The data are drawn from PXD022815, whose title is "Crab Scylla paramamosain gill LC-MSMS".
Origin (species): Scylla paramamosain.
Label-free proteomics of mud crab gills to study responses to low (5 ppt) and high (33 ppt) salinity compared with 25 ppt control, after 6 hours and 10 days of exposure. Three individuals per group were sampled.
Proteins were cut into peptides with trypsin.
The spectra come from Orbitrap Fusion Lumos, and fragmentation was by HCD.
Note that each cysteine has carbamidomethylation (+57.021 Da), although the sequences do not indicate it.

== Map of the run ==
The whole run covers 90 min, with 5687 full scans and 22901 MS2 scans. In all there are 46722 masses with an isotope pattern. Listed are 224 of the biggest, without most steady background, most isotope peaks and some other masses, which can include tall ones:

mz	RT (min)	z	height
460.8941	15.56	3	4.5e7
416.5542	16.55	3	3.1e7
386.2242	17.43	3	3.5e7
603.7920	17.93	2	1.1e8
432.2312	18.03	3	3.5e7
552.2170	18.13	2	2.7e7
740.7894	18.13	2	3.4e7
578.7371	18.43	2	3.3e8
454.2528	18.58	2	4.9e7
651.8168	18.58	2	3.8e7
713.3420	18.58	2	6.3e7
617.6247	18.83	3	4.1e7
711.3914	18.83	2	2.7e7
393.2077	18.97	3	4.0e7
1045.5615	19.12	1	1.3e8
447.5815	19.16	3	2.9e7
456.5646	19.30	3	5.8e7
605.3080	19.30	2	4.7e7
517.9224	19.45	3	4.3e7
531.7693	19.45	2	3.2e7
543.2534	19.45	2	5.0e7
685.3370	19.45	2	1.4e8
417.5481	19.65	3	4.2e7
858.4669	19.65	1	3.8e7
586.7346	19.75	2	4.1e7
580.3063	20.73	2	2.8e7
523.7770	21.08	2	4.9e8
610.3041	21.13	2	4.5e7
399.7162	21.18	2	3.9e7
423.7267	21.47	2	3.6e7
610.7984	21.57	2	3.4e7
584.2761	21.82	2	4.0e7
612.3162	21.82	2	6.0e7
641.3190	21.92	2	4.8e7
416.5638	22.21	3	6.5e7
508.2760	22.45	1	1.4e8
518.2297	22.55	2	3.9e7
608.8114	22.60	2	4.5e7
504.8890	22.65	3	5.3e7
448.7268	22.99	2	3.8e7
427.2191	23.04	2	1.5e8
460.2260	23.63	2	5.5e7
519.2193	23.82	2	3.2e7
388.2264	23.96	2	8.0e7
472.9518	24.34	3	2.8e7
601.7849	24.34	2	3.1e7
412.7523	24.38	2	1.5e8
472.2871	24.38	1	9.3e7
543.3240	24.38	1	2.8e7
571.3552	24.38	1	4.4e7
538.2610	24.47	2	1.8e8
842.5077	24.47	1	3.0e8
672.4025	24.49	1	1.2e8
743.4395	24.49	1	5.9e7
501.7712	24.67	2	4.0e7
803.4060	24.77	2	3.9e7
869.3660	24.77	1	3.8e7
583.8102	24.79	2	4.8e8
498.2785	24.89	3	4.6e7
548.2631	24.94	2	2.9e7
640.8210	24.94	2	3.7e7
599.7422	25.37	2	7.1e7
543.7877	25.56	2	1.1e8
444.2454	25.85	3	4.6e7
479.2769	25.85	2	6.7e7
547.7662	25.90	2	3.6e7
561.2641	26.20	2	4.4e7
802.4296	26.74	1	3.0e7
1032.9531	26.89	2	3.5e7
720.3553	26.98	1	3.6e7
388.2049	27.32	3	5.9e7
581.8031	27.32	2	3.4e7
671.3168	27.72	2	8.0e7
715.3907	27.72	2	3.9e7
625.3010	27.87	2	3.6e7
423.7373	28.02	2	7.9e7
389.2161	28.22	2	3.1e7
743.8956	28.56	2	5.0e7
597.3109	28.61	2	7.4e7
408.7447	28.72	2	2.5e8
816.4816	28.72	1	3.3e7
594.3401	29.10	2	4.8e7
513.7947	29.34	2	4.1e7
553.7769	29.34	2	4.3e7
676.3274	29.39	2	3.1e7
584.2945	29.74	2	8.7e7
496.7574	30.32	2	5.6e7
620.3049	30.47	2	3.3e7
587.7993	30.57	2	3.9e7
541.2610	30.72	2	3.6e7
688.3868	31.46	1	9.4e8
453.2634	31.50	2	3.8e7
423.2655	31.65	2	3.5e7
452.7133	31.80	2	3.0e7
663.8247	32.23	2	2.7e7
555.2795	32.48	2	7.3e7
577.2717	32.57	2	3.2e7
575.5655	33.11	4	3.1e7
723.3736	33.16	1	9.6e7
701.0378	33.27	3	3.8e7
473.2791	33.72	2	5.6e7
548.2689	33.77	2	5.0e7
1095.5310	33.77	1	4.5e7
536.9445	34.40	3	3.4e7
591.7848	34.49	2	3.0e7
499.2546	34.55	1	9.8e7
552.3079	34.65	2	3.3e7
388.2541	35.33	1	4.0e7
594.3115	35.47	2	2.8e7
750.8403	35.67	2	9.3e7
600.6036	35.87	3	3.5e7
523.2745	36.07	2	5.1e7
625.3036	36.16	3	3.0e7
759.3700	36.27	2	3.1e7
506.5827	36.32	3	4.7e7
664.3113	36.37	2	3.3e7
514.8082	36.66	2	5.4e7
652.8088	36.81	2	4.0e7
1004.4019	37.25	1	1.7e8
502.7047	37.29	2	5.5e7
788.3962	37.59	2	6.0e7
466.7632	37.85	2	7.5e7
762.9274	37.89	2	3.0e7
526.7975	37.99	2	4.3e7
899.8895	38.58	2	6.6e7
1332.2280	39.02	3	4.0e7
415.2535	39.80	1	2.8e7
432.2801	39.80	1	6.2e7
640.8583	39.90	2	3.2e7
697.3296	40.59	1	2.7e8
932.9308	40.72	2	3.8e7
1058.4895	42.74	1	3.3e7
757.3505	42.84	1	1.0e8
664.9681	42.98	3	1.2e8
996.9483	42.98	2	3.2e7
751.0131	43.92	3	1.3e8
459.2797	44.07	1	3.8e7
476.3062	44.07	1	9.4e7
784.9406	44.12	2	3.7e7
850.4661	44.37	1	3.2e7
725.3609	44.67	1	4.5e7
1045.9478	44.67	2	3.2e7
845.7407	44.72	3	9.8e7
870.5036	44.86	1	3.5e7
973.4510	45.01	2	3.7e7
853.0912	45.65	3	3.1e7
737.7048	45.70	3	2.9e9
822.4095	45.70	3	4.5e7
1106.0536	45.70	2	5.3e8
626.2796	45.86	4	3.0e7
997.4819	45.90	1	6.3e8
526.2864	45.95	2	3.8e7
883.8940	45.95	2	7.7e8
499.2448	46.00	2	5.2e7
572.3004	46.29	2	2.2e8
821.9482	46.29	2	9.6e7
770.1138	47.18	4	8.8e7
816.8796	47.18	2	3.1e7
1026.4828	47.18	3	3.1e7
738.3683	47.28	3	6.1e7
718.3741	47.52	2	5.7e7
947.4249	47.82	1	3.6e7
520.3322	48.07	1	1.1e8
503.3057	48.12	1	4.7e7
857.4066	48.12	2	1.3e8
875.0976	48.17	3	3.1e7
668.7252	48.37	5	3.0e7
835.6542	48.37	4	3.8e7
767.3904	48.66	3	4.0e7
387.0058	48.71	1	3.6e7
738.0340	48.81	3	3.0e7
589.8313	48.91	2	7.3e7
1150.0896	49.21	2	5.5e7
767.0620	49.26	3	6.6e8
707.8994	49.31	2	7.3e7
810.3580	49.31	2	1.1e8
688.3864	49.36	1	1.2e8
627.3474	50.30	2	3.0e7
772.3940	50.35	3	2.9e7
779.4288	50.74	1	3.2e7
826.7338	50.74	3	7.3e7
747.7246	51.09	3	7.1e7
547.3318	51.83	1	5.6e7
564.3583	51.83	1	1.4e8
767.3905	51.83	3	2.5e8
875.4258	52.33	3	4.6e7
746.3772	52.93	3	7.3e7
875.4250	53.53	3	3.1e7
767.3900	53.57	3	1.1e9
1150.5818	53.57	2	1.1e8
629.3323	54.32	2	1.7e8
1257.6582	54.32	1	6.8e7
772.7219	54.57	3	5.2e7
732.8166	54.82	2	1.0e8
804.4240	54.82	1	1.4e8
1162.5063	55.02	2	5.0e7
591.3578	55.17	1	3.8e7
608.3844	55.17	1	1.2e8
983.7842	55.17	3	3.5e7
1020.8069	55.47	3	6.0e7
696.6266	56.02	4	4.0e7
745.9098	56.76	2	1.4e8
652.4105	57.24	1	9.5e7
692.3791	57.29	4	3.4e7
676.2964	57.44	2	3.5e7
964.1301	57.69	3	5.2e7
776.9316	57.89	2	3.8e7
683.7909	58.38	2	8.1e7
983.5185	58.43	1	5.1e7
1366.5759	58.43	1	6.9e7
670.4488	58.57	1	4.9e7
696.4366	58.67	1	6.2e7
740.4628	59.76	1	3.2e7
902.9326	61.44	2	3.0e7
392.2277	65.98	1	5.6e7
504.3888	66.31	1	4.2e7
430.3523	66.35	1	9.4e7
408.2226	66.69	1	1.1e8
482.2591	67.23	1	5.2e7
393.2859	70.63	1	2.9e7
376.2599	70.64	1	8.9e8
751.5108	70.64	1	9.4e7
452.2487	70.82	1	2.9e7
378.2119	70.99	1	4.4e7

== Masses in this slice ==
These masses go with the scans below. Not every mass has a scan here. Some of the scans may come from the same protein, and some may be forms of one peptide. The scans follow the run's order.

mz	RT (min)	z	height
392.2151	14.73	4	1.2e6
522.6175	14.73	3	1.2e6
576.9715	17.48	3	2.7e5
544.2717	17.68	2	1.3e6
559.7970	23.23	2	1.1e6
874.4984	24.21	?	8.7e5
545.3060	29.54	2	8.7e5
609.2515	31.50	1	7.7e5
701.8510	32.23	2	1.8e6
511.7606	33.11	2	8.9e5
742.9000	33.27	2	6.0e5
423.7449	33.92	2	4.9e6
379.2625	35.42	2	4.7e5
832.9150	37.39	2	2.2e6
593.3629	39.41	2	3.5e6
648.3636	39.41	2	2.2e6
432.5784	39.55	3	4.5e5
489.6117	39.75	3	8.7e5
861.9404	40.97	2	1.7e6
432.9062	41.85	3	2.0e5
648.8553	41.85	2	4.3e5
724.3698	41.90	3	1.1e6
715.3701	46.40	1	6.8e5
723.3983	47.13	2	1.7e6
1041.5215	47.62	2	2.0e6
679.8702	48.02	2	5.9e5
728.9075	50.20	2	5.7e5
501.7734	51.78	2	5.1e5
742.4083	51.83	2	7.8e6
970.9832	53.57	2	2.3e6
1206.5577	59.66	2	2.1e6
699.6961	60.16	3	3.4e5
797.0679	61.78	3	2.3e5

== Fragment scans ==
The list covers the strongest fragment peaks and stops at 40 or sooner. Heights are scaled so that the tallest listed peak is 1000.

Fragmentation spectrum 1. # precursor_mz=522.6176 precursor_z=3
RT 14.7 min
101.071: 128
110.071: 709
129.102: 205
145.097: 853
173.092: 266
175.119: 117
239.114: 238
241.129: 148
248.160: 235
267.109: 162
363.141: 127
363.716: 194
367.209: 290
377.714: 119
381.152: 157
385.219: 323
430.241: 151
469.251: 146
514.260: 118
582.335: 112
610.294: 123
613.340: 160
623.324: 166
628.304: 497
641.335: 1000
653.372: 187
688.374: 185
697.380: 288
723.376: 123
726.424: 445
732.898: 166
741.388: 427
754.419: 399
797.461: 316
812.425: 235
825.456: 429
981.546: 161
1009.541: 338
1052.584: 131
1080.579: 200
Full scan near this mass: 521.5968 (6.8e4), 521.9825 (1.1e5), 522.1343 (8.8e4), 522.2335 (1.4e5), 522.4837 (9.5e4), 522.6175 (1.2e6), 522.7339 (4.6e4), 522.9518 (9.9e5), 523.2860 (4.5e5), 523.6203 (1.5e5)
Candidates, best first:
#1 TATRPNLAINEHTK (confident, 99%)
Ion assignments: 641.335: b_6+, 145.097: a_2+, 110.071: imm(H), 628.304: y_5+, 726.424: a_7+, 825.456: b_8+, 741.388: y_6+, 754.419: b_7+, 385.219: y_3+, 797.461: a_8+, 367.209: y_3-H2O+, 697.380: y_12++, 173.092: b_2+, 239.114: int HT, 248.160: y_2+, 812.425: y_7+, 129.102: y_1-H2O+, 688.374: y_12-H2O++, 732.898: y_13++, 623.324: b_6-H2O+, 267.109: int EH, 613.340: a_6+, 381.152: int NEH, 430.241: b_4+, 469.251: int TRPN, 1052.584: b_10+, 363.141: int NEH-H2O, 610.294: y_5-H2O+, 723.376: y_6-H2O+, 377.714: b_7++, 514.260: y_4+

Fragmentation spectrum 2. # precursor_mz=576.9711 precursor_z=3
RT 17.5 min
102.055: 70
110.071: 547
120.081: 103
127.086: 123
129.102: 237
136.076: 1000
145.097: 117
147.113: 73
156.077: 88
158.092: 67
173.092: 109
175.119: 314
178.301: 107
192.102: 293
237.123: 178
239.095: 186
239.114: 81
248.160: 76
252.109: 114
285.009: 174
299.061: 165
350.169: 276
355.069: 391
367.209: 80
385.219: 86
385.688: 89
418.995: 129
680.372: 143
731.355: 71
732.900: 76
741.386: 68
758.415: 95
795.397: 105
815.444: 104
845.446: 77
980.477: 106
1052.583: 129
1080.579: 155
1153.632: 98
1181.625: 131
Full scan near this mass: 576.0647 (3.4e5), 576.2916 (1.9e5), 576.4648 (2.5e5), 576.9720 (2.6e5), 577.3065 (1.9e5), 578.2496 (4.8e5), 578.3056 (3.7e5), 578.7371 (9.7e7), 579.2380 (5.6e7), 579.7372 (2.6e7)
Compared with scan 1, this peptide measures about 163.06 Da heavier. Recurring here: that scan's y_2+, y_3+, y_6+ and y_13++.
Candidates, best first:
#1 YTATRPNLAINEHTK (probable, 90%)
Ion assignments: 136.076: imm(Y), 110.071: imm(H), 129.102: y_1-H2O+, 237.123: a_2+, 795.397: y_7-NH3+, 385.219: y_3+, 367.209: y_3-H2O+, 732.900: y_13++, 248.160: y_2+, 147.113: y_1+, 102.055: imm(E), 741.386: y_6+

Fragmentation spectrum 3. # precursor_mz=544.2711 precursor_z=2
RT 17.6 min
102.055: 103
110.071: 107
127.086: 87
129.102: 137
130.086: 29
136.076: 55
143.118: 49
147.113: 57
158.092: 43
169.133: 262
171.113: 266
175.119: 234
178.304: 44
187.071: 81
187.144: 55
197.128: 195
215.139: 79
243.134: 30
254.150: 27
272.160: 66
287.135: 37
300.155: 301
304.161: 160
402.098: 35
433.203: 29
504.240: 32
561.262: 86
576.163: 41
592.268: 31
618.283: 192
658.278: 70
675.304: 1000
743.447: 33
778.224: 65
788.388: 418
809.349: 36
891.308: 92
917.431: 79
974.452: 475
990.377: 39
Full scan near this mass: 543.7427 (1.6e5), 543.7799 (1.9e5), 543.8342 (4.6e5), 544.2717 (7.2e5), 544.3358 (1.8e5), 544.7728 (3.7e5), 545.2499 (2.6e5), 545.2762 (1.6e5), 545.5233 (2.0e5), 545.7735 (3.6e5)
Candidates, best first:
#1 IGEIGGGAEER (confident, 99%)
Ion assignments: 675.304: y_7+, 974.452: y_10+, 788.388: y_8+, 300.155: b_3+, 171.113: b_2+, 175.119: y_1+, 618.283: y_6+, 304.161: y_2+, 102.055: imm(E), 561.262: y_5+, 187.071: int GE, 215.139: int EI-CO, 917.431: y_9+, 658.278: y_7-NH3+, 272.160: a_3+, 143.118: a_2+, 158.092: y_1-NH3+, 287.135: y_2-NH3+, 504.240: y_4+, 243.134: int EI, 433.203: y_3+

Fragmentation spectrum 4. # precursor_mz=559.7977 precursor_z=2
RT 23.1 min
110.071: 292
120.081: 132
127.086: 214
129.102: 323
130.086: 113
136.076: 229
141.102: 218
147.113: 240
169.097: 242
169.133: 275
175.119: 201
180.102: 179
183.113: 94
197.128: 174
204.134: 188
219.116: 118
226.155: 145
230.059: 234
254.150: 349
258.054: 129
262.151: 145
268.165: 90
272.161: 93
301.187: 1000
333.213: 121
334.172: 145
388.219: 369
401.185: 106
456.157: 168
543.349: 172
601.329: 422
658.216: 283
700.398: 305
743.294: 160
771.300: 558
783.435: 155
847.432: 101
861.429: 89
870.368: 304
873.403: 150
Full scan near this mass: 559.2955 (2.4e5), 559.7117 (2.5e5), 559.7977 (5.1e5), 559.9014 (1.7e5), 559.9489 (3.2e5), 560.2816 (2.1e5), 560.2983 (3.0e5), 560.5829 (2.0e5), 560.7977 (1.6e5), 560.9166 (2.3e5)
Candidates, best first:
#1 GTLM[+15.9949]VGGVSPGK (confident, 99%)
Ion assignments: 301.187: y_3+, 601.329: y_7+, 388.219: y_4+, 254.150: b_3-H2O+, 129.102: y_1-H2O+, 700.398: y_8+, 147.113: y_1+, 204.134: y_2+, 783.435: y_9-CH4SO+, 130.086: y_1-NH3+, 401.185: b_4-H2O+, 847.432: y_9+, 272.161: b_3+

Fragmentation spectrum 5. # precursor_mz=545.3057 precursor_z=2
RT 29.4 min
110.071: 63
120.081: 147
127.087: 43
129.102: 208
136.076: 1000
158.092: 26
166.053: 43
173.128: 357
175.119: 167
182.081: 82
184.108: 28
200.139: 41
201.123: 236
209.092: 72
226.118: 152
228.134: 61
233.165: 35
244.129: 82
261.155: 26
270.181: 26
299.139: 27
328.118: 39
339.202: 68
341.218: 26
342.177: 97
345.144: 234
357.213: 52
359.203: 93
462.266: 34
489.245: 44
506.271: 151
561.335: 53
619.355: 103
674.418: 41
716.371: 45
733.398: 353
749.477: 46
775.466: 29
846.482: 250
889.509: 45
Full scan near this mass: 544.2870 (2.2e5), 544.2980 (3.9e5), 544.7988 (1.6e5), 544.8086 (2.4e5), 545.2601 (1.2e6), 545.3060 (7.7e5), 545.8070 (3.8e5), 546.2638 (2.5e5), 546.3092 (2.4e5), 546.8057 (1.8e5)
Candidates, best first:
#1 DKINIFPSR (confident, 99%)
Ion assignments: 733.398: y_6+, 846.482: y_7+, 175.119: y_1+, 226.118: b_2-H2O+, 506.271: y_4+, 120.081: imm(F), 619.355: y_5+, 342.177: y_3-NH3+, 359.203: y_3+, 244.129: b_2+, 339.202: b_3-H2O+, 357.213: b_3+, 716.371: y_6-NH3+, 489.245: y_4-NH3+, 158.092: y_1-NH3+, 341.218: int INI

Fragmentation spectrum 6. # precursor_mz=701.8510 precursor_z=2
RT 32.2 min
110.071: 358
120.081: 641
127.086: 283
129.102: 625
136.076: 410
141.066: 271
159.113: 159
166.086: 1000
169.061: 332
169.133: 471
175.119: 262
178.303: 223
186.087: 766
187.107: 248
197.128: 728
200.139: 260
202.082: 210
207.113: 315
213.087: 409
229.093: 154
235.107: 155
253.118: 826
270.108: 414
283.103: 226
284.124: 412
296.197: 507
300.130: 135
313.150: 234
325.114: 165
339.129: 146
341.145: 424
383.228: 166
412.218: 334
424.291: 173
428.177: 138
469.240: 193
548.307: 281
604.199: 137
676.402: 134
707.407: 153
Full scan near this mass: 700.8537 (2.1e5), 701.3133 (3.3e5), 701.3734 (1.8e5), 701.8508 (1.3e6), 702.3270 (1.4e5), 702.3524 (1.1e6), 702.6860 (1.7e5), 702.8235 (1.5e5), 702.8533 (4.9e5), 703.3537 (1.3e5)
Candidates, best first:
#1 ANNSGPDAKPVVSF (probable, 90%)
Ion assignments: 166.086: y_1+, 253.118: y_2+, 186.087: b_2+, 120.081: imm(F), 296.197: int PVV, 341.145: int GPDA, 270.108: int GPD, 284.124: int PDA, 412.218: int PDAK, 169.061: b_2-NH3+, 548.307: y_5+, 283.103: b_3-NH3+, 424.291: int KPVV, 383.228: int PVVS, 235.107: y_2-H2O+, 300.130: b_3+, 676.402: y_6+

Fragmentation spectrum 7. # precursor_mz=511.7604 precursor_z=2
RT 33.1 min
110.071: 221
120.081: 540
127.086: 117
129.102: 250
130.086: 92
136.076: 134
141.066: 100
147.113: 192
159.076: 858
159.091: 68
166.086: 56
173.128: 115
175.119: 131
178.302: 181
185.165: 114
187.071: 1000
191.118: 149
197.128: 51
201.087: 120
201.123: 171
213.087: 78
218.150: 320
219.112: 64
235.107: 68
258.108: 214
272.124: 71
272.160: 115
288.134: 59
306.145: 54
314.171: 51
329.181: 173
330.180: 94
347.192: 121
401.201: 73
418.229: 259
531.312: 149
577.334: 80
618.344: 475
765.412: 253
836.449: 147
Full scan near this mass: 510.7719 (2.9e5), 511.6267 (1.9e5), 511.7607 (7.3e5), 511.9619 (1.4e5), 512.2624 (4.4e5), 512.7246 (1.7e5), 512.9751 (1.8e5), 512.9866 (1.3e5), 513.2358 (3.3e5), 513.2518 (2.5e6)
Candidates, best first:
#1 DAAFSLAEAK (confident, 99%)
Ion assignments: 187.071: b_2+, 159.076: a_2+, 120.081: imm(F), 618.344: y_6+, 218.150: y_2+, 418.229: y_4+, 765.412: y_7+, 129.102: y_1-H2O+, 258.108: b_3+, 147.113: y_1+, 329.181: y_3-H2O+, 201.123: y_2-NH3+, 531.312: y_5+, 191.118: int AF-CO, 836.449: y_8+, 347.192: y_3+, 201.087: int AE, 272.160: int SLA, 130.086: y_1-NH3+, 401.201: y_4-NH3+, 272.124: int AEA, 235.107: int FS, 219.112: int AF, 288.134: int AFS-H2O, 306.145: int AFS, 314.171: int LAE

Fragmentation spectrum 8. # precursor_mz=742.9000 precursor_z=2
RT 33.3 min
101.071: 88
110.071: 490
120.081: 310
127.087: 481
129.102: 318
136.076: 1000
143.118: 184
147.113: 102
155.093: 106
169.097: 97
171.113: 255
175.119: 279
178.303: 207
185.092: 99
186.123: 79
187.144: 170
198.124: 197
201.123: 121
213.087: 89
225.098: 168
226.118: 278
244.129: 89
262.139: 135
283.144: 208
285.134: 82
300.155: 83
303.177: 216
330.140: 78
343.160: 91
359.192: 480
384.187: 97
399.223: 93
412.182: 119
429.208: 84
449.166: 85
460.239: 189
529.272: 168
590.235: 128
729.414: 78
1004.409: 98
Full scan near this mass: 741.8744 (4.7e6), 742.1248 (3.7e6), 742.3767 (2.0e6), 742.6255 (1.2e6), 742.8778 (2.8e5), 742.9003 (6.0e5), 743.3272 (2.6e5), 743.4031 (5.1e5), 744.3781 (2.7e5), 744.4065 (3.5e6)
Candidates, best first:
#1 VSGANVEVAVVTPDK (confident, 99%)
Ion assignments: 359.192: y_3+, 129.102: y_1-H2O+, 226.118: b_3-H2O+, 460.239: y_4+, 262.139: y_2+, 412.182: b_5-NH3+, 147.113: y_1+, 169.097: b_2-H2O+, 399.223: int VEVA, 343.160: int NVE, 244.129: b_3+, 429.208: b_5+, 300.155: int EVA, 330.140: int SGAN, 729.414: y_7+

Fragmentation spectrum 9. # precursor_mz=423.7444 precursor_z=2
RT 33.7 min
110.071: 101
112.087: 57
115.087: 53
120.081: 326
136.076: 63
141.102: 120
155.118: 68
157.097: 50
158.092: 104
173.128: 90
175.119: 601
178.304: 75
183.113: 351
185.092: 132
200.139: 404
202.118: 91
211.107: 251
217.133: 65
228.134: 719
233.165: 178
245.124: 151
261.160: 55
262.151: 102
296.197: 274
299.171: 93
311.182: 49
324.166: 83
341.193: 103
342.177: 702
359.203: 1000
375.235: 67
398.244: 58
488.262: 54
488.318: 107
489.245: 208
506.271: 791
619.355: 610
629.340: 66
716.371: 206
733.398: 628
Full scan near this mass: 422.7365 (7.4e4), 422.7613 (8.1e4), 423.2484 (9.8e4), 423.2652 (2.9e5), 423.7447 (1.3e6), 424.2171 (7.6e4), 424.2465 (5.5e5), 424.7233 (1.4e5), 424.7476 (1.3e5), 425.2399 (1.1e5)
Compared with scan 5, this peptide measures about 243.12 Da lighter. The peaks in common include that scan's y_1+, y_3+, y_4+, y_5+ and y_6+.
Candidates, best first:
#1 INIFPSR (confident, 98%)
Ion assignments: 359.203: y_3+, 506.271: y_4+, 228.134: b_2+, 342.177: y_3-NH3+, 733.398: y_6+, 619.355: y_5+, 175.119: y_1+, 200.139: a_2+, 120.081: imm(F), 211.107: b_2-NH3+, 489.245: y_4-NH3+, 716.371: y_6-NH3+, 233.165: int IF-CO, 245.124: y_2-NH3+, 185.092: int PS, 158.092: y_1-NH3+, 341.193: y_3-H2O+, 262.151: y_2+, 112.087: imm(R-NH3), 261.160: int IF, 488.262: y_4-H2O+, 157.097: int PS-CO

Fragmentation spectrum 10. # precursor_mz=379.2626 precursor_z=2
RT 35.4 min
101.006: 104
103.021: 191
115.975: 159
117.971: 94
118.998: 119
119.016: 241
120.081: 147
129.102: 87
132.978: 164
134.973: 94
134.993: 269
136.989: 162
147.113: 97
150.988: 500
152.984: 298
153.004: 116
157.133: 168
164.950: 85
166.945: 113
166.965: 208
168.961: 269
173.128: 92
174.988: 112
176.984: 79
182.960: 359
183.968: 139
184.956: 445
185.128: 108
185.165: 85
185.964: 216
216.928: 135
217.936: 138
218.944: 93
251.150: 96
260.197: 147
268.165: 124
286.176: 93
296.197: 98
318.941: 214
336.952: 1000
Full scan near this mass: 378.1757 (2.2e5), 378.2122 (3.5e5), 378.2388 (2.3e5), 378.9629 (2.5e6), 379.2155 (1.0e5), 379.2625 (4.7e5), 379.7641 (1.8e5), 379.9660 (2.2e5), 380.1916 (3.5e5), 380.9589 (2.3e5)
Candidates, best first: no peptide assigned

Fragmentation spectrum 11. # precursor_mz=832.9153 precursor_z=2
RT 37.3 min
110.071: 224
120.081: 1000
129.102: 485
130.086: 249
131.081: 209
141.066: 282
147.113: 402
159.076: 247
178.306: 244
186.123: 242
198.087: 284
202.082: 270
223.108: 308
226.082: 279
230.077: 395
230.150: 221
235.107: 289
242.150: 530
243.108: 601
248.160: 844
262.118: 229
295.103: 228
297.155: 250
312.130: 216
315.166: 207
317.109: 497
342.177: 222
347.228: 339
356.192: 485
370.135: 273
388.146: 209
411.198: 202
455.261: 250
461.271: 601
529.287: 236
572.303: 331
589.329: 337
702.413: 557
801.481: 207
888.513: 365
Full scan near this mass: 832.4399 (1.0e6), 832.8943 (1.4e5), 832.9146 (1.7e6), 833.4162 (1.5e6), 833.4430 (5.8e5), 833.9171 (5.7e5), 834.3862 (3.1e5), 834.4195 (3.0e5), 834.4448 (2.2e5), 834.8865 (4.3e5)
Candidates, best first:
#1 ASGGDFNQSVLQNVTK (confident, 99%)
Ion assignments: 120.081: imm(F), 248.160: y_2+, 243.108: int NQ, 461.271: y_4+, 702.413: y_6+, 242.150: int LQ, 317.109: int SGGD, 129.102: y_1-H2O+, 356.192: int LQN, 147.113: y_1+, 230.077: int GGD, 888.513: y_8+, 347.228: y_3+, 589.329: y_5+, 572.303: y_5-NH3+, 198.087: b_3-H2O+, 141.066: b_2-H2O+, 370.135: b_5-H2O+, 202.082: int SGG, 297.155: int QSV-H2O, 455.261: int VLQN, 130.086: y_1-NH3+, 159.076: b_2+, 262.118: int FN, 342.177: int QNV, 230.150: y_2-H2O+, 388.146: b_5+, 131.081: a_2+, 315.166: int QSV, 801.481: y_7+

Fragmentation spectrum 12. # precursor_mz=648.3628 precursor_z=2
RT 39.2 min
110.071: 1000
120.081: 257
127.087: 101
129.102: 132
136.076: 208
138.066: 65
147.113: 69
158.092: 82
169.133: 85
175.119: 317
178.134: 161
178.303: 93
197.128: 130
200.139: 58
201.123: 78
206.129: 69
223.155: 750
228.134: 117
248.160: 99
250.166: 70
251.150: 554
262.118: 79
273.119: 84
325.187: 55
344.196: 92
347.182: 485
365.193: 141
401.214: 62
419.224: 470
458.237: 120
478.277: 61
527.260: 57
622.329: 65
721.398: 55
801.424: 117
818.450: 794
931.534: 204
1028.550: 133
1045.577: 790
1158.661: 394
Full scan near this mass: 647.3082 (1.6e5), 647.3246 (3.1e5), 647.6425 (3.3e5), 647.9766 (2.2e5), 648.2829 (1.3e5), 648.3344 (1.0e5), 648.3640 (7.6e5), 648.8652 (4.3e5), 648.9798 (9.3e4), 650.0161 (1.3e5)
Candidates, best first:
#1 HLNLPVFNSVR (confident, 99%)
Ion assignments: 110.071: imm(H), 818.450: y_7+, 1045.577: y_9+, 223.155: a_2+, 251.150: b_2+, 347.182: b_3-H2O+, 1158.661: y_10+, 175.119: y_1+, 120.081: imm(F), 931.534: y_8+, 365.193: b_3+, 1028.550: y_9-NH3+, 197.128: int PV, 458.237: y_4-NH3+, 801.424: y_7-NH3+, 228.134: int LN, 344.196: y_3-NH3+, 169.133: int PV-CO, 158.092: y_1-NH3+, 262.118: int FN, 622.329: y_5+, 401.214: y_7-NH3++, 478.277: b_4+, 200.139: int LN-CO, 721.398: y_6+, 325.187: int NLP

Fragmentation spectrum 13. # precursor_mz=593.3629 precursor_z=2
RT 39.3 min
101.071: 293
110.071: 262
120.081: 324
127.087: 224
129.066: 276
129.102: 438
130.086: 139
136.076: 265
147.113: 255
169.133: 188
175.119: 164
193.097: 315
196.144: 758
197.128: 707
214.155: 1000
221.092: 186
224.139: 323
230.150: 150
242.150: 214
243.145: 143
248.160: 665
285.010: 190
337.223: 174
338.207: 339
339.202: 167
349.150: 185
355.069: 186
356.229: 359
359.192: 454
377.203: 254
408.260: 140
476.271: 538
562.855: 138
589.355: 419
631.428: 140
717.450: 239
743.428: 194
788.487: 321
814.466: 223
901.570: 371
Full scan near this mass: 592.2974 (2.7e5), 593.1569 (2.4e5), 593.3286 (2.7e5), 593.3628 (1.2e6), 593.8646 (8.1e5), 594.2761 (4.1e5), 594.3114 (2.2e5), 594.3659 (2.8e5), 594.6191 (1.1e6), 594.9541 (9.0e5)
Candidates, best first: not identified

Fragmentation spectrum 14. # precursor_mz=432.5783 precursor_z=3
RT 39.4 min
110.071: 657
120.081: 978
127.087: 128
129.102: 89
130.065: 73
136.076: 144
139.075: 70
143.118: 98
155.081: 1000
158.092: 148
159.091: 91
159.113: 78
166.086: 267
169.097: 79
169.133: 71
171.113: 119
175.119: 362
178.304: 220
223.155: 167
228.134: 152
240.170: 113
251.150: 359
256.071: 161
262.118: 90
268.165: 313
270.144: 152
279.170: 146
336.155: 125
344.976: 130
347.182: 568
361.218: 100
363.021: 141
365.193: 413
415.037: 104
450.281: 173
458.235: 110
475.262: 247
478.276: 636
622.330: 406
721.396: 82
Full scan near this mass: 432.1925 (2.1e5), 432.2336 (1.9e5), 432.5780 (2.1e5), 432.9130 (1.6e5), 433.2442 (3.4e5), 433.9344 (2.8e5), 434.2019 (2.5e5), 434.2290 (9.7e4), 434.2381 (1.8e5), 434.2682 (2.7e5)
The same neutral mass as scan 12, at another charge and at about the same time. Recurring here: scan 12's b_2+, b_3+, b_4+, y_1+, y_5+ and y_6+.
Candidates, best first:
#1 HLNLPVFNSVR (confident, 99%)
Ion assignments: 120.081: imm(F), 110.071: imm(H), 478.276: b_4+, 347.182: b_3-H2O+, 365.193: b_3+, 622.330: y_5+, 175.119: y_1+, 251.150: b_2+, 475.262: y_4+, 450.281: a_4+, 223.155: a_2+, 228.134: int LN, 158.092: y_1-NH3+, 458.235: y_4-NH3+, 361.218: y_3+, 262.118: int FN, 721.396: y_6+

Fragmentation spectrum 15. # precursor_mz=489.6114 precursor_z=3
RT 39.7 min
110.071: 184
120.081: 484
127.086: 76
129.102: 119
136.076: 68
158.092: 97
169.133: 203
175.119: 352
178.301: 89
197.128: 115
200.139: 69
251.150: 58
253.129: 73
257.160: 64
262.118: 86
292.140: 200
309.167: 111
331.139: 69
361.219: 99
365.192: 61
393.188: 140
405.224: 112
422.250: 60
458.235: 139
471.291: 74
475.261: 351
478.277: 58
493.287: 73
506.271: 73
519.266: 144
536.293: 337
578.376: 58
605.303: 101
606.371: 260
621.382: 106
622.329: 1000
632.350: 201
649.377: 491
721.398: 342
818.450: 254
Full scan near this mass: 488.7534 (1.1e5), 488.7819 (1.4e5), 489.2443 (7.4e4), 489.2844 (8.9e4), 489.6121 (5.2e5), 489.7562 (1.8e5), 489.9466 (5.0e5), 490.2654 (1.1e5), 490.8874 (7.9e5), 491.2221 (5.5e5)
Against scan 14, this peptide measures about 171.10 Da heavier. Shared peaks include scan 14's y_1+, y_3+, y_4+, y_5+ and y_6+. Moved by the same mass: that scan's b_2+ to 422.250 (b_3+ here), b_3+ to 536.293 (b_4+ here), b_4+ to 649.377 (b_5+ here).
Candidates, best first:
#1 K[+43.0058]HLNLPVFNSVR (possible, 60%)
#2 [+43.0058]-KHLNLPVFNSVR (unlikely, 30%)
The doubt is over which residue is modified.
Ion assignments (top candidate): 622.329: y_5+, 649.377: b_5+, 120.081: imm(F), 175.119: y_1+, 475.261: y_4+, 721.398: y_6+, 536.293: b_4+, 818.450: y_7+, 169.133: int PV-CO, 632.350: b_5-NH3+, 292.140: b_2-NH3+, 110.071: imm(H), 519.266: b_4-NH3+, 458.235: y_4-NH3+, 197.128: int PV, 405.224: b_3-NH3+, 309.167: b_2+, 621.382: a_5+, 605.303: y_5-NH3+, 361.219: y_3+, 158.092: y_1-NH3+, 262.118: int FN, 257.160: y_2-NH3+, 365.192: int HLN, 422.250: b_3+, 478.277: int HLNL, 251.150: int HL

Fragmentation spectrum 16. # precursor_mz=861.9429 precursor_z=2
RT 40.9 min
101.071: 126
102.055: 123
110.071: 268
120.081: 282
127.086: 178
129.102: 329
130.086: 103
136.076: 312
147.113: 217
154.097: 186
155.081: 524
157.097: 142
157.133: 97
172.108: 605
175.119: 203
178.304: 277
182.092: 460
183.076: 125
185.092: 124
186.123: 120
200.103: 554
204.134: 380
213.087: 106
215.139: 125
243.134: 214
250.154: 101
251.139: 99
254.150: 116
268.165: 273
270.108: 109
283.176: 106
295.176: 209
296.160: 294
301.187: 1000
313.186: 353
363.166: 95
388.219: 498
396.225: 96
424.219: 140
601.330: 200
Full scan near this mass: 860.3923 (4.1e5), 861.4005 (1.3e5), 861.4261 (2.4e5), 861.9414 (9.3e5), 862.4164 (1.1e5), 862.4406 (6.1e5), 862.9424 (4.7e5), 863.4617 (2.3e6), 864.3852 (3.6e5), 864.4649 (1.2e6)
Relative to scan 4, this peptide measures about 604.29 Da heavier. Recurring here: that scan's y_1+, y_2+, y_3+, y_4+ and y_7+.
Candidates, best first:
#1 QAIEYGTLM[+15.9949]VGGVSPGK (probable, 85%)
Ion assignments: 301.187: y_3+, 172.108: a_2+, 200.103: b_2+, 155.081: int PG, 388.219: y_4+, 182.092: b_2-H2O+, 204.134: y_2+, 313.186: b_3+, 129.102: y_1-H2O+, 136.076: imm(Y), 296.160: b_3-NH3+, 147.113: y_1+, 243.134: int IE, 295.176: b_3-H2O+, 601.330: y_7+, 127.086: int PG-CO, 157.097: int VG, 424.219: y_9++, 101.071: a_1+, 215.139: int TL, 183.076: b_2-NH3+, 185.092: int SP, 102.055: imm(E), 186.123: y_2-H2O+, 283.176: y_3-H2O+, 130.086: y_1-NH3+

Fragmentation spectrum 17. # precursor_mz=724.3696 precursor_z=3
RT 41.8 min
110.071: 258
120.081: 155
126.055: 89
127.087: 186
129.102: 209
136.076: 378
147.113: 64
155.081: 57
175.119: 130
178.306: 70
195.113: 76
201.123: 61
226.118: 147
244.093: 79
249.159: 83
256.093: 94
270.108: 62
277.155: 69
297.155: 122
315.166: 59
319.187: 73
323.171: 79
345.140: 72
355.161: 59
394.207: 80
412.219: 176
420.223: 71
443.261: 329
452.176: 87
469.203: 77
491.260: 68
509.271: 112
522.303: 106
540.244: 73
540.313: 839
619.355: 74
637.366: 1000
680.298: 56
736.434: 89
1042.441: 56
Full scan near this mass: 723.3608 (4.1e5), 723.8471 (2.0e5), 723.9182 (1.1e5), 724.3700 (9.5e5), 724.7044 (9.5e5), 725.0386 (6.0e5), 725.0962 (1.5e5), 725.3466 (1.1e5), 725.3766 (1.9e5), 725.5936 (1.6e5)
Candidates, best first:
#1 [+43.0058]-EAKDATGADASVIYVPPPGAAK (unlikely, 20%)
#2 EAK[+43.0058]DATGADASVIYVPPPGAAK (unlikely, 15%)
The doubt is over which residue is modified.
Ion assignments (top candidate): 637.366: y_7+, 540.313: y_6+, 136.076: imm(Y), 443.261: y_5+, 129.102: y_1-H2O+, 127.087: int PG-CO, 226.118: int PGA, 297.155: int PGAA, 736.434: y_8+, 249.159: int IY-CO, 394.207: int PPGAA, 323.171: int PPGA, 244.093: b_2+, 469.203: b_4-H2O+, 195.113: int PP, 319.187: y_7++, 540.244: b_5-H2O+, 345.140: int DATG, 420.223: int PPPGA, 277.155: int IY, 491.260: int PPPGAA, 147.113: y_1+, 201.123: y_2-NH3+, 315.166: int AKD, 355.161: b_3-NH3+, 155.081: int PG, 1042.441: b_11-H2O+

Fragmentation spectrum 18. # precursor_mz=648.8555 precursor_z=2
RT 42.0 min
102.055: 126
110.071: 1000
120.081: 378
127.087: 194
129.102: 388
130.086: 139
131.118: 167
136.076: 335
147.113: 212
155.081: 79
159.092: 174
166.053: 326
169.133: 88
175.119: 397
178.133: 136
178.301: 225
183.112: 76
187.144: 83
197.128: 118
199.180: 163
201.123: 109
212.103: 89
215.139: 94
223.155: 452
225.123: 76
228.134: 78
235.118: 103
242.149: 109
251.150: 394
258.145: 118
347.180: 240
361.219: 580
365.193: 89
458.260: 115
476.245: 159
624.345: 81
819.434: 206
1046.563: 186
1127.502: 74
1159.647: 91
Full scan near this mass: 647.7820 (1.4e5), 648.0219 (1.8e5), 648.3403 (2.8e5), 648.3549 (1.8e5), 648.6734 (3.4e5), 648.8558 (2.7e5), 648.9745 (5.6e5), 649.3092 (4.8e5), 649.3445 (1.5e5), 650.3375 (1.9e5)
Against scan 14, this peptide measures about 0.98 Da heavier. The peaks in common include that scan's b_2+, b_3+, y_1+ and y_3+. Shifted by that mass: scan 14's y_4+ to 476.245.
Candidates, best first:
#1 HLNLPVFN[+0.9840]SVR (confident, 99%)
Ion assignments: 110.071: imm(H), 361.219: y_3+, 223.155: a_2+, 175.119: y_1+, 251.150: b_2+, 120.081: imm(F), 347.180: b_3-H2O+, 819.434: y_7+, 1046.563: y_9+, 476.245: y_4+, 197.128: int PV, 1159.647: y_10+, 365.193: b_3+, 169.133: int PV-CO, 228.134: int LN

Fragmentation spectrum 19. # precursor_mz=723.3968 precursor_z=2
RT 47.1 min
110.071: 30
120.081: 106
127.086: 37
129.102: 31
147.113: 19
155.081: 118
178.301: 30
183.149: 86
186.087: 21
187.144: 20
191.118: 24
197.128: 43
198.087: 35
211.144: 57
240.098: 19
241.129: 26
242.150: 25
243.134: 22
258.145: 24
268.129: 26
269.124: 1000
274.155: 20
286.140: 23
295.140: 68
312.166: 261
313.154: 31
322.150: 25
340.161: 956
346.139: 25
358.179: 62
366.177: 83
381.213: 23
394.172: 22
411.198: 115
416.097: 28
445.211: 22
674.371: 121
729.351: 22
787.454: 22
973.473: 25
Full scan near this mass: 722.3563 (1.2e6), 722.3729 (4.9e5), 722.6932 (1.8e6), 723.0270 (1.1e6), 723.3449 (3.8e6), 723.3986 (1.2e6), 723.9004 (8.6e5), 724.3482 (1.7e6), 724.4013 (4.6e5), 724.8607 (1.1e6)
Candidates, best first:
#1 ITSPLM[+15.9949]IPSTIEK (probable, 90%)
Ion assignments: 674.371: y_6+, 197.128: b_2-H2O+, 129.102: y_1-H2O+, 258.145: y_2-H2O+, 381.213: b_4-H2O+, 787.454: y_7+, 187.144: a_2+, 147.113: y_1+

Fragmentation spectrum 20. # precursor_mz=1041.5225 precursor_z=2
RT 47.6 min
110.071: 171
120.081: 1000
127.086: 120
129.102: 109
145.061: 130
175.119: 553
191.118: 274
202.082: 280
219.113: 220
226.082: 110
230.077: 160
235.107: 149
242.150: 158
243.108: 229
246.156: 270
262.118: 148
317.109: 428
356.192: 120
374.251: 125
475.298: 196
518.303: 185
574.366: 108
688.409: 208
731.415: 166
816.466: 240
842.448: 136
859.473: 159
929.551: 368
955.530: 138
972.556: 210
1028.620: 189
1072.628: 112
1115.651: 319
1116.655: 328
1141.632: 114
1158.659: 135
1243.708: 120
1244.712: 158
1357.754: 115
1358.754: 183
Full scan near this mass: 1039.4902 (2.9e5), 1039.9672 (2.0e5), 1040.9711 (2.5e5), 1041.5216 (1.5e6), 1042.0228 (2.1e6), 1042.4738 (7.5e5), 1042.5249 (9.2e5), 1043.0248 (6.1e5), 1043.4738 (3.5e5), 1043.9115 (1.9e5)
Candidates, best first:
#1 [+43.0058]-FASGGDFNQSVLQNVTKAR (probable, 85%)
Ion assignments: 120.081: imm(F), 175.119: y_1+, 317.109: int SGGD, 929.551: y_8+, 1116.655: y_10+ M+1, 1115.651: y_10+, 202.082: int SGG, 246.156: y_2+, 816.466: y_7+, 243.108: int NQ, 688.409: y_6+, 475.298: y_4+, 1028.620: y_9+, 1358.754: y_12+ M+1, 230.077: int GGD, 242.150: int LQ, 1244.712: y_11+ M+1, 262.118: b_2+, 145.061: int SG, 374.251: y_3+, 1243.708: y_11+, 356.192: int LQN, 1357.754: y_12+, 574.366: y_5+

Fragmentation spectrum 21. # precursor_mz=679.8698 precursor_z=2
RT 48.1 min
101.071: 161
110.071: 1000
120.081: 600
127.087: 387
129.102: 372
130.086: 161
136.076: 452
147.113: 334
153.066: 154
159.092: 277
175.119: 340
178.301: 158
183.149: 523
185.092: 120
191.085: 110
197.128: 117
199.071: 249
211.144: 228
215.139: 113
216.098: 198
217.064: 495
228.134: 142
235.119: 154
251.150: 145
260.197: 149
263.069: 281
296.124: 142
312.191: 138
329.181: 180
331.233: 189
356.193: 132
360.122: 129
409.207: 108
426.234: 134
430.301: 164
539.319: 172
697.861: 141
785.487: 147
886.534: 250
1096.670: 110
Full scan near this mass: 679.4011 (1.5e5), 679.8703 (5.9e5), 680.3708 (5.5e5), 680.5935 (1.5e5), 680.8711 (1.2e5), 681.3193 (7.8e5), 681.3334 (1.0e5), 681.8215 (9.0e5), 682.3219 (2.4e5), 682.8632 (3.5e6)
Candidates, best first:
#1 M[+15.9949]DPLTNLQVAIK (confident, 99%)
Ion assignments: 129.102: y_1-H2O+, 147.113: y_1+, 263.069: b_2+, 886.534: y_8+, 199.071: b_2-CH4SO+, 331.233: y_3+, 329.181: int LTN, 539.319: int PLTNL, 430.301: y_4+, 130.086: y_1-NH3+, 101.071: imm(Q), 260.197: y_2+, 785.487: y_7+, 296.124: b_3-CH4SO+, 312.191: int PLT, 426.234: int PLTN, 356.193: int NLQ, 360.122: b_3+, 1096.670: y_10+, 409.207: b_4-CH4SO+

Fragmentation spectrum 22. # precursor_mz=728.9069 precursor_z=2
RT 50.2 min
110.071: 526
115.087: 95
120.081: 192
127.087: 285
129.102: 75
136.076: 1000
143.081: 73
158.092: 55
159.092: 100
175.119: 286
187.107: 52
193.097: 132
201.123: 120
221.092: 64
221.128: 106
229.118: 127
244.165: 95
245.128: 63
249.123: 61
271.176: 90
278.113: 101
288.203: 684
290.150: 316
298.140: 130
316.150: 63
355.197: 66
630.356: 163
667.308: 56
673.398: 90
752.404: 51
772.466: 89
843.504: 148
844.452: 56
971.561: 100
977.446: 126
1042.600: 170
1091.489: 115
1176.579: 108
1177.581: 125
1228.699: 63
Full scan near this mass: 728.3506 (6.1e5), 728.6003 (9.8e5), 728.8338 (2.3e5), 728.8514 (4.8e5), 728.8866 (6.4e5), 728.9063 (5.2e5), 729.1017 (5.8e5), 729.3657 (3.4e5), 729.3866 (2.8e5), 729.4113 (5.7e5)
Candidates, best first:
#1 VESVAQAVSNLAIR (confident, 99%)
Ion assignments: 288.203: y_2+, 175.119: y_1+, 1042.600: y_10+, 843.504: y_8+, 298.140: b_3-H2O+, 229.118: b_2+, 201.123: a_2+, 971.561: y_9+, 673.398: y_6+, 271.176: y_2-NH3+, 772.466: y_7+, 316.150: b_3+, 1228.699: y_12+, 158.092: y_1-NH3+

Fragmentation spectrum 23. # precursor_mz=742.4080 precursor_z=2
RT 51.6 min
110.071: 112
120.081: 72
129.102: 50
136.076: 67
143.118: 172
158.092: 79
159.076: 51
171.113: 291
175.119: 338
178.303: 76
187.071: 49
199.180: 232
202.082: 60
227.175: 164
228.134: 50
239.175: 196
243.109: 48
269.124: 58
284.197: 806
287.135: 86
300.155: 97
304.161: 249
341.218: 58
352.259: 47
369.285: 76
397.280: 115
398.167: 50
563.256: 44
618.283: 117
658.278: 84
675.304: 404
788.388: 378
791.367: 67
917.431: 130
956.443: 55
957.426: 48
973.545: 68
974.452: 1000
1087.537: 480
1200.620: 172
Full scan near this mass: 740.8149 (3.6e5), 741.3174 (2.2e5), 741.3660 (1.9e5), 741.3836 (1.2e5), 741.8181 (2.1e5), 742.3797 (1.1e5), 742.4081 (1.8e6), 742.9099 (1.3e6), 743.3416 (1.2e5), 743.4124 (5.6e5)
Compared with scan 3, the neutral mass is about 396.27 Da heavier. Recurring here: that scan's y_1+, y_2+, y_6+, y_7+, y_8+, y_9+ and y_10+.
Candidates, best first:
#1 GIILIGEIGGGAEER (confident, 99%)
Ion assignments: 974.452: y_10+, 284.197: b_3+, 1087.537: y_11+, 675.304: y_7+, 788.388: y_8+, 175.119: y_1+, 171.113: b_2+, 304.161: y_2+, 199.180: int II-CO, 143.118: a_2+, 1200.620: y_12+, 227.175: int II, 917.431: y_9+, 618.283: y_6+, 397.280: b_4+, 300.155: int IGE, 287.135: y_2-NH3+, 658.278: y_7-NH3+, 158.092: y_1-NH3+, 369.285: a_4+, 956.443: y_10-H2O+, 159.076: int GE-CO, 228.134: int IGG, 187.071: int GE, 243.109: int GGGA, 957.426: y_10-NH3+

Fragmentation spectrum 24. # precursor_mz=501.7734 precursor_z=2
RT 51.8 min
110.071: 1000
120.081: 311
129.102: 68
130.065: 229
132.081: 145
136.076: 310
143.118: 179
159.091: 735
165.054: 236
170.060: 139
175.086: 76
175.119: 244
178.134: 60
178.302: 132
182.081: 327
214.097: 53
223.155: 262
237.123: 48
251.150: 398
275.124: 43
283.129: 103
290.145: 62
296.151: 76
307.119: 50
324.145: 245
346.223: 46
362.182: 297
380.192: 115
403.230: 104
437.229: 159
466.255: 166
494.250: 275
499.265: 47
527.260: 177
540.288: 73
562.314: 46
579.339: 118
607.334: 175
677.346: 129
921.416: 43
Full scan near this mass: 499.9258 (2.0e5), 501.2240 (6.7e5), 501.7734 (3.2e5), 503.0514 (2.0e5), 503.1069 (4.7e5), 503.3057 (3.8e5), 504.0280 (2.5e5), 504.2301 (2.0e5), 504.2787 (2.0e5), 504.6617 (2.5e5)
Candidates, best first:
#1 GLWHIITY (likely, 70%)
Ion assignments: 110.071: imm(H), 159.091: imm(W), 251.150: int HI, 182.081: y_1+, 136.076: imm(Y), 494.250: b_4+, 223.155: int HI-CO, 324.145: int WH, 143.118: a_2+, 607.334: b_5+, 466.255: a_4+, 437.229: int LWH, 579.339: a_5+, 283.129: y_2+, 296.151: int WH-CO

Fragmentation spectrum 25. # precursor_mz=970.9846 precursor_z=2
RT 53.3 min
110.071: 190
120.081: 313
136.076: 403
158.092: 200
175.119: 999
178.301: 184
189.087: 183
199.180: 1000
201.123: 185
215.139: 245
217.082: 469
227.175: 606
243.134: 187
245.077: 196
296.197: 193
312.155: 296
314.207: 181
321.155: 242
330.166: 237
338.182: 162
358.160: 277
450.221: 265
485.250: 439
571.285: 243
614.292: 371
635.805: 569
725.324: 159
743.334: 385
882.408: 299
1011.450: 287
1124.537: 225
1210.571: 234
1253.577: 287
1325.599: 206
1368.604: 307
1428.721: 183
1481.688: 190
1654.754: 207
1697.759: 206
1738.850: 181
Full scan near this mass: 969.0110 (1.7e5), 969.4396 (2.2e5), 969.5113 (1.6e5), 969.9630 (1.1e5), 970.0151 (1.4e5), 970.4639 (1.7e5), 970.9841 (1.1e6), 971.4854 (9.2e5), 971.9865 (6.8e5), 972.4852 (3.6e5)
Candidates, best first:
#1 ILSELDELEREEFYR (confident, 99%)
Ion assignments: 199.180: a_2+, 175.119: y_1+, 227.175: b_2+, 635.805: y_9++, 217.082: int SE, 485.250: y_3+, 136.076: imm(Y), 743.334: y_5+, 614.292: y_4+, 120.081: imm(F), 1368.604: y_10-NH3+, 882.408: y_6-NH3+, 312.155: int LSE-H2O, 1253.577: y_9-NH3+, 1011.450: y_7-NH3+, 358.160: int ELD, 215.139: int EL-CO, 571.285: y_8++, 321.155: y_2-NH3+, 330.166: int LSE, 1124.537: y_8-NH3+, 1697.759: y_13-NH3+, 158.092: y_1-NH3+, 245.077: int DE, 296.197: b_3-H2O+, 1481.688: y_11-NH3+, 243.134: int EL, 201.123: int LS, 189.087: int SE-CO, 314.207: b_3+, 338.182: y_2+, 725.324: y_5-H2O+

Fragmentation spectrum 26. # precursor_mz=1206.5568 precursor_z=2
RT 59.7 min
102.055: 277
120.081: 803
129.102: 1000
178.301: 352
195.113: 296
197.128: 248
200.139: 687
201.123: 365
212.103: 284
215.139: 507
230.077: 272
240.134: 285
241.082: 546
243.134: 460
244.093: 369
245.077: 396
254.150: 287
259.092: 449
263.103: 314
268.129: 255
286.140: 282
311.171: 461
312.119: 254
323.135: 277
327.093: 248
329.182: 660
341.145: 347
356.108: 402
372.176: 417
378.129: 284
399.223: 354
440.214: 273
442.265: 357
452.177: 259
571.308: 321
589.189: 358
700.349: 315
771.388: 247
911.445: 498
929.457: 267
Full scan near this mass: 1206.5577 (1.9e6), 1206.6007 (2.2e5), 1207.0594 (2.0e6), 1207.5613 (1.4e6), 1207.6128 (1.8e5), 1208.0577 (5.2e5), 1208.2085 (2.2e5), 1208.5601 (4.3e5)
Candidates, best first:
#1 AKELEEAGTIFDDNNEEDLLF (probable, 90%)
Ion assignments: 120.081: imm(F), 200.139: b_2+, 329.182: b_3+, 911.445: b_9-H2O+, 311.171: b_3-H2O+, 372.176: int ELE, 442.265: b_4+, 571.308: b_5+, 700.349: b_6+, 378.129: int FDD, 102.055: imm(E), 929.457: b_9+, 771.388: b_7+

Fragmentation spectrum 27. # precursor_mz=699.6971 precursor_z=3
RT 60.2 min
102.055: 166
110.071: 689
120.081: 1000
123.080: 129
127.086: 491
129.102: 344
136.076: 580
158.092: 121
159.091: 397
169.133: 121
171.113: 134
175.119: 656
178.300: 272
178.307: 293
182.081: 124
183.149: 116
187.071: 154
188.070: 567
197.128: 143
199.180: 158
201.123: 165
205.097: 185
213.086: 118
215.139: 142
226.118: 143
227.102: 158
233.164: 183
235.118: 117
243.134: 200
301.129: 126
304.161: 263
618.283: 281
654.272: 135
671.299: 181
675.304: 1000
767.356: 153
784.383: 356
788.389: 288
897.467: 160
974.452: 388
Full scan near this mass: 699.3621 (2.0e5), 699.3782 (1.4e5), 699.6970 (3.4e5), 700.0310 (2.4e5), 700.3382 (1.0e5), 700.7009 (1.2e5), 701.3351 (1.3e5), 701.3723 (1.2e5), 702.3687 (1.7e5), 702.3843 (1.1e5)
Compared with scan 23, the neutral mass is about 613.27 Da heavier. The peaks in common include that scan's y_1+, y_2+, y_6+, y_7+, y_8+ and y_10+. Moved by the same mass: scan 23's b_2+ to 784.383 (b_7+ here), b_3+ to 897.467 (b_8+ here).
Candidates, best first:
#1 DPETK[+43.0058]GIILIGEIGGGAEER (likely, 80%)
#2 [+43.0058]-DPETKGIILIGEIGGGAEER (unlikely, 5%)
The doubt is over which residue is modified.
Ion assignments (top candidate): 675.304: y_7+, 175.119: y_1+, 974.452: y_10+, 784.383: b_7+, 788.389: y_8+, 618.283: y_6+, 304.161: y_2+, 671.299: b_6+, 102.055: imm(E), 897.467: b_8+, 767.356: b_7-NH3+, 654.272: b_6-NH3+, 301.129: y_6-NH3++, 158.092: y_1-NH3+, 213.086: b_2+

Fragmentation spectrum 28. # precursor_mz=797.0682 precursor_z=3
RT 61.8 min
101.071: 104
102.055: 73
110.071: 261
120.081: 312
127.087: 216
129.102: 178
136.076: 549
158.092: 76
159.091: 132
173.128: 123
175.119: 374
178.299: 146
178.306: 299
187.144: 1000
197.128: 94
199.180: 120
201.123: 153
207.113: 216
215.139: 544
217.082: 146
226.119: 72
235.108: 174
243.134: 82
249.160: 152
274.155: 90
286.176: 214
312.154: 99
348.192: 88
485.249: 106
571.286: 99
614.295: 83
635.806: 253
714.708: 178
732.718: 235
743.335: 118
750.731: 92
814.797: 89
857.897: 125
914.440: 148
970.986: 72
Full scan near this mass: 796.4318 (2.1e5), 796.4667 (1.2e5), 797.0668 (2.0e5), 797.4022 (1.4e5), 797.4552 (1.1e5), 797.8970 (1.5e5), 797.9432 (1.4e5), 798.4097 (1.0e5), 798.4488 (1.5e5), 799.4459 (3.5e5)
Against scan 25, this peptide measures about 448.23 Da heavier. Shared peaks include that scan's y_1+, y_3+, y_4+, y_5+, y_8++ and y_9++.
Candidates, best first:
#1 TLAYILSELDELEREEFYR (confident, 99%)
Ion assignments: 187.144: a_2+, 136.076: imm(Y), 215.139: b_2+, 175.119: y_1+, 120.081: imm(F), 635.806: y_9++, 207.113: int AY-CO, 286.176: b_3+, 235.108: int AY, 201.123: int LS, 914.440: y_14++, 217.082: int SE, 857.897: y_13++, 173.128: int LS-CO, 743.335: y_5+, 485.249: y_3+, 571.286: y_8++, 197.128: b_2-H2O+, 348.192: int LAY, 614.295: y_4+, 243.134: int EL, 158.092: y_1-NH3+, 102.055: imm(E), 970.986: y_15++

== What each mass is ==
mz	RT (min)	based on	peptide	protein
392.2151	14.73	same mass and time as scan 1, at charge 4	TATRPNLAINEHTK	CoA-binding domain-containing protein (A0AAW0V0A2)
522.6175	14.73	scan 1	TATRPNLAINEHTK	CoA-binding domain-containing protein (A0AAW0V0A2)
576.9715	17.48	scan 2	YTATRPNLAINEHTK	CoA-binding domain-containing protein (A0AAW0V0A2)
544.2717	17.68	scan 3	IGEIGGGAEER	CoA-binding domain-containing protein (A0AAW0V0A2)
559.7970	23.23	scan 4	GTLM[+15.9949]VGGVSPGK	CoA-binding domain-containing protein (A0AAW0V0A2)
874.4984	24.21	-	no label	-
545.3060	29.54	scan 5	DKINIFPSR	V-type proton ATPase subunit D (A0AAW0SSM8)
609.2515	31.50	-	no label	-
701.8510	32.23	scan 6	ANNSGPDAKPVVSF	CoA-binding domain-containing protein (A0AAW0V0A2)
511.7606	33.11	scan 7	DAAFSLAEAK	V-type proton ATPase subunit D (A0AAW0SSM8)
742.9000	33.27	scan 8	VSGANVEVAVVTPDK	Proteasome subunit alpha type-5 (A0AAW0V592)
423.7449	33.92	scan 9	INIFPSR	V-type proton ATPase subunit D (A0AAW0SSM8)
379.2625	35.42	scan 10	no label	-
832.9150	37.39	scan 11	ASGGDFNQSVLQNVTK	V-type proton ATPase subunit D (A0AAW0SSM8)
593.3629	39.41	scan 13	no label	-
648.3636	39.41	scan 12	HLNLPVFNSVR	CoA-binding domain-containing protein (A0AAW0V0A2)
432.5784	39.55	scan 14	HLNLPVFNSVR	CoA-binding domain-containing protein (A0AAW0V0A2)
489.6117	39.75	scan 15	K[+43.0058]HLNLPVFNSVR (site uncertain)	CoA-binding domain-containing protein (A0AAW0V0A2)
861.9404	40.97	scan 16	QAIEYGTLM[+15.9949]VGGVSPGK	CoA-binding domain-containing protein (A0AAW0V0A2)
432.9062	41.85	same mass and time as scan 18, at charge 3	HLNLPVFN[+0.9840]SVR	CoA-binding domain-containing protein (A0AAW0V0A2)
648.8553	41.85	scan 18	HLNLPVFN[+0.9840]SVR	CoA-binding domain-containing protein (A0AAW0V0A2)
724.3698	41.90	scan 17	[+43.0058]-EAKDATGADASVIYVPPPGAAK (only a guess)	CoA-binding domain-containing protein (A0AAW0V0A2), if the peptide is right
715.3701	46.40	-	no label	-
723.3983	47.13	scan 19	ITSPLM[+15.9949]IPSTIEK	Proteasome subunit alpha type-5 (A0AAW0V592)
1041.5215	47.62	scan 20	[+43.0058]-FASGGDFNQSVLQNVTKAR	V-type proton ATPase subunit D (A0AAW0SSM8)
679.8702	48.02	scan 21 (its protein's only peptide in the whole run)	M[+15.9949]DPLTNLQVAIK	AP complex subunit beta (A0AAW0TVL5) (rests on one peptide)
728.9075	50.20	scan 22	VESVAQAVSNLAIR	Proteasome subunit alpha type-5 (A0AAW0V592)
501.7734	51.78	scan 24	GLWHIITY (uncertain)	Mitochondrial dicarboxylate carrier (A0AAW0V5S9), if the peptide is right
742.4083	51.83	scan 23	GIILIGEIGGGAEER	CoA-binding domain-containing protein (A0AAW0V0A2)
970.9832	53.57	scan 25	ILSELDELEREEFYR	V-type proton ATPase subunit D (A0AAW0SSM8)
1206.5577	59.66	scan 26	AKELEEAGTIFDDNNEEDLLF	V-type proton ATPase subunit D (A0AAW0SSM8)
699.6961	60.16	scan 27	DPETK[+43.0058]GIILIGEIGGGAEER (site uncertain)	CoA-binding domain-containing protein (A0AAW0V0A2)
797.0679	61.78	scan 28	TLAYILSELDELEREEFYR	V-type proton ATPase subunit D (A0AAW0SSM8)

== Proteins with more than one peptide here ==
- Scans 1, 2, 3, 4, 6, 12, 14, 15, 16, 18, 23 and 27: 10 peptides of CoA-binding domain-containing protein (O3P69_001919, A0AAW0V0A2). These scans cover residues 23-37, 54-70, 74-85, 226-245 and 252-265 of its 313 residues. Scan 17 may belong here too.
- Scans 5, 7, 9, 11, 20, 25, 26 and 28: 8 peptides of V-type proton ATPase subunit D (O3P69_018729, A0AAW0SSM8). These scans cover residues 5-13, 64-92, 184-202 and 230-250 of its 250 residues.
- Scans 8, 19 and 22: 3 peptides of Proteasome subunit alpha type-5 (O3P69_007034, A0AAW0V592). These scans cover residues 774-786, 829-842 and 930-944 of its 961 residues.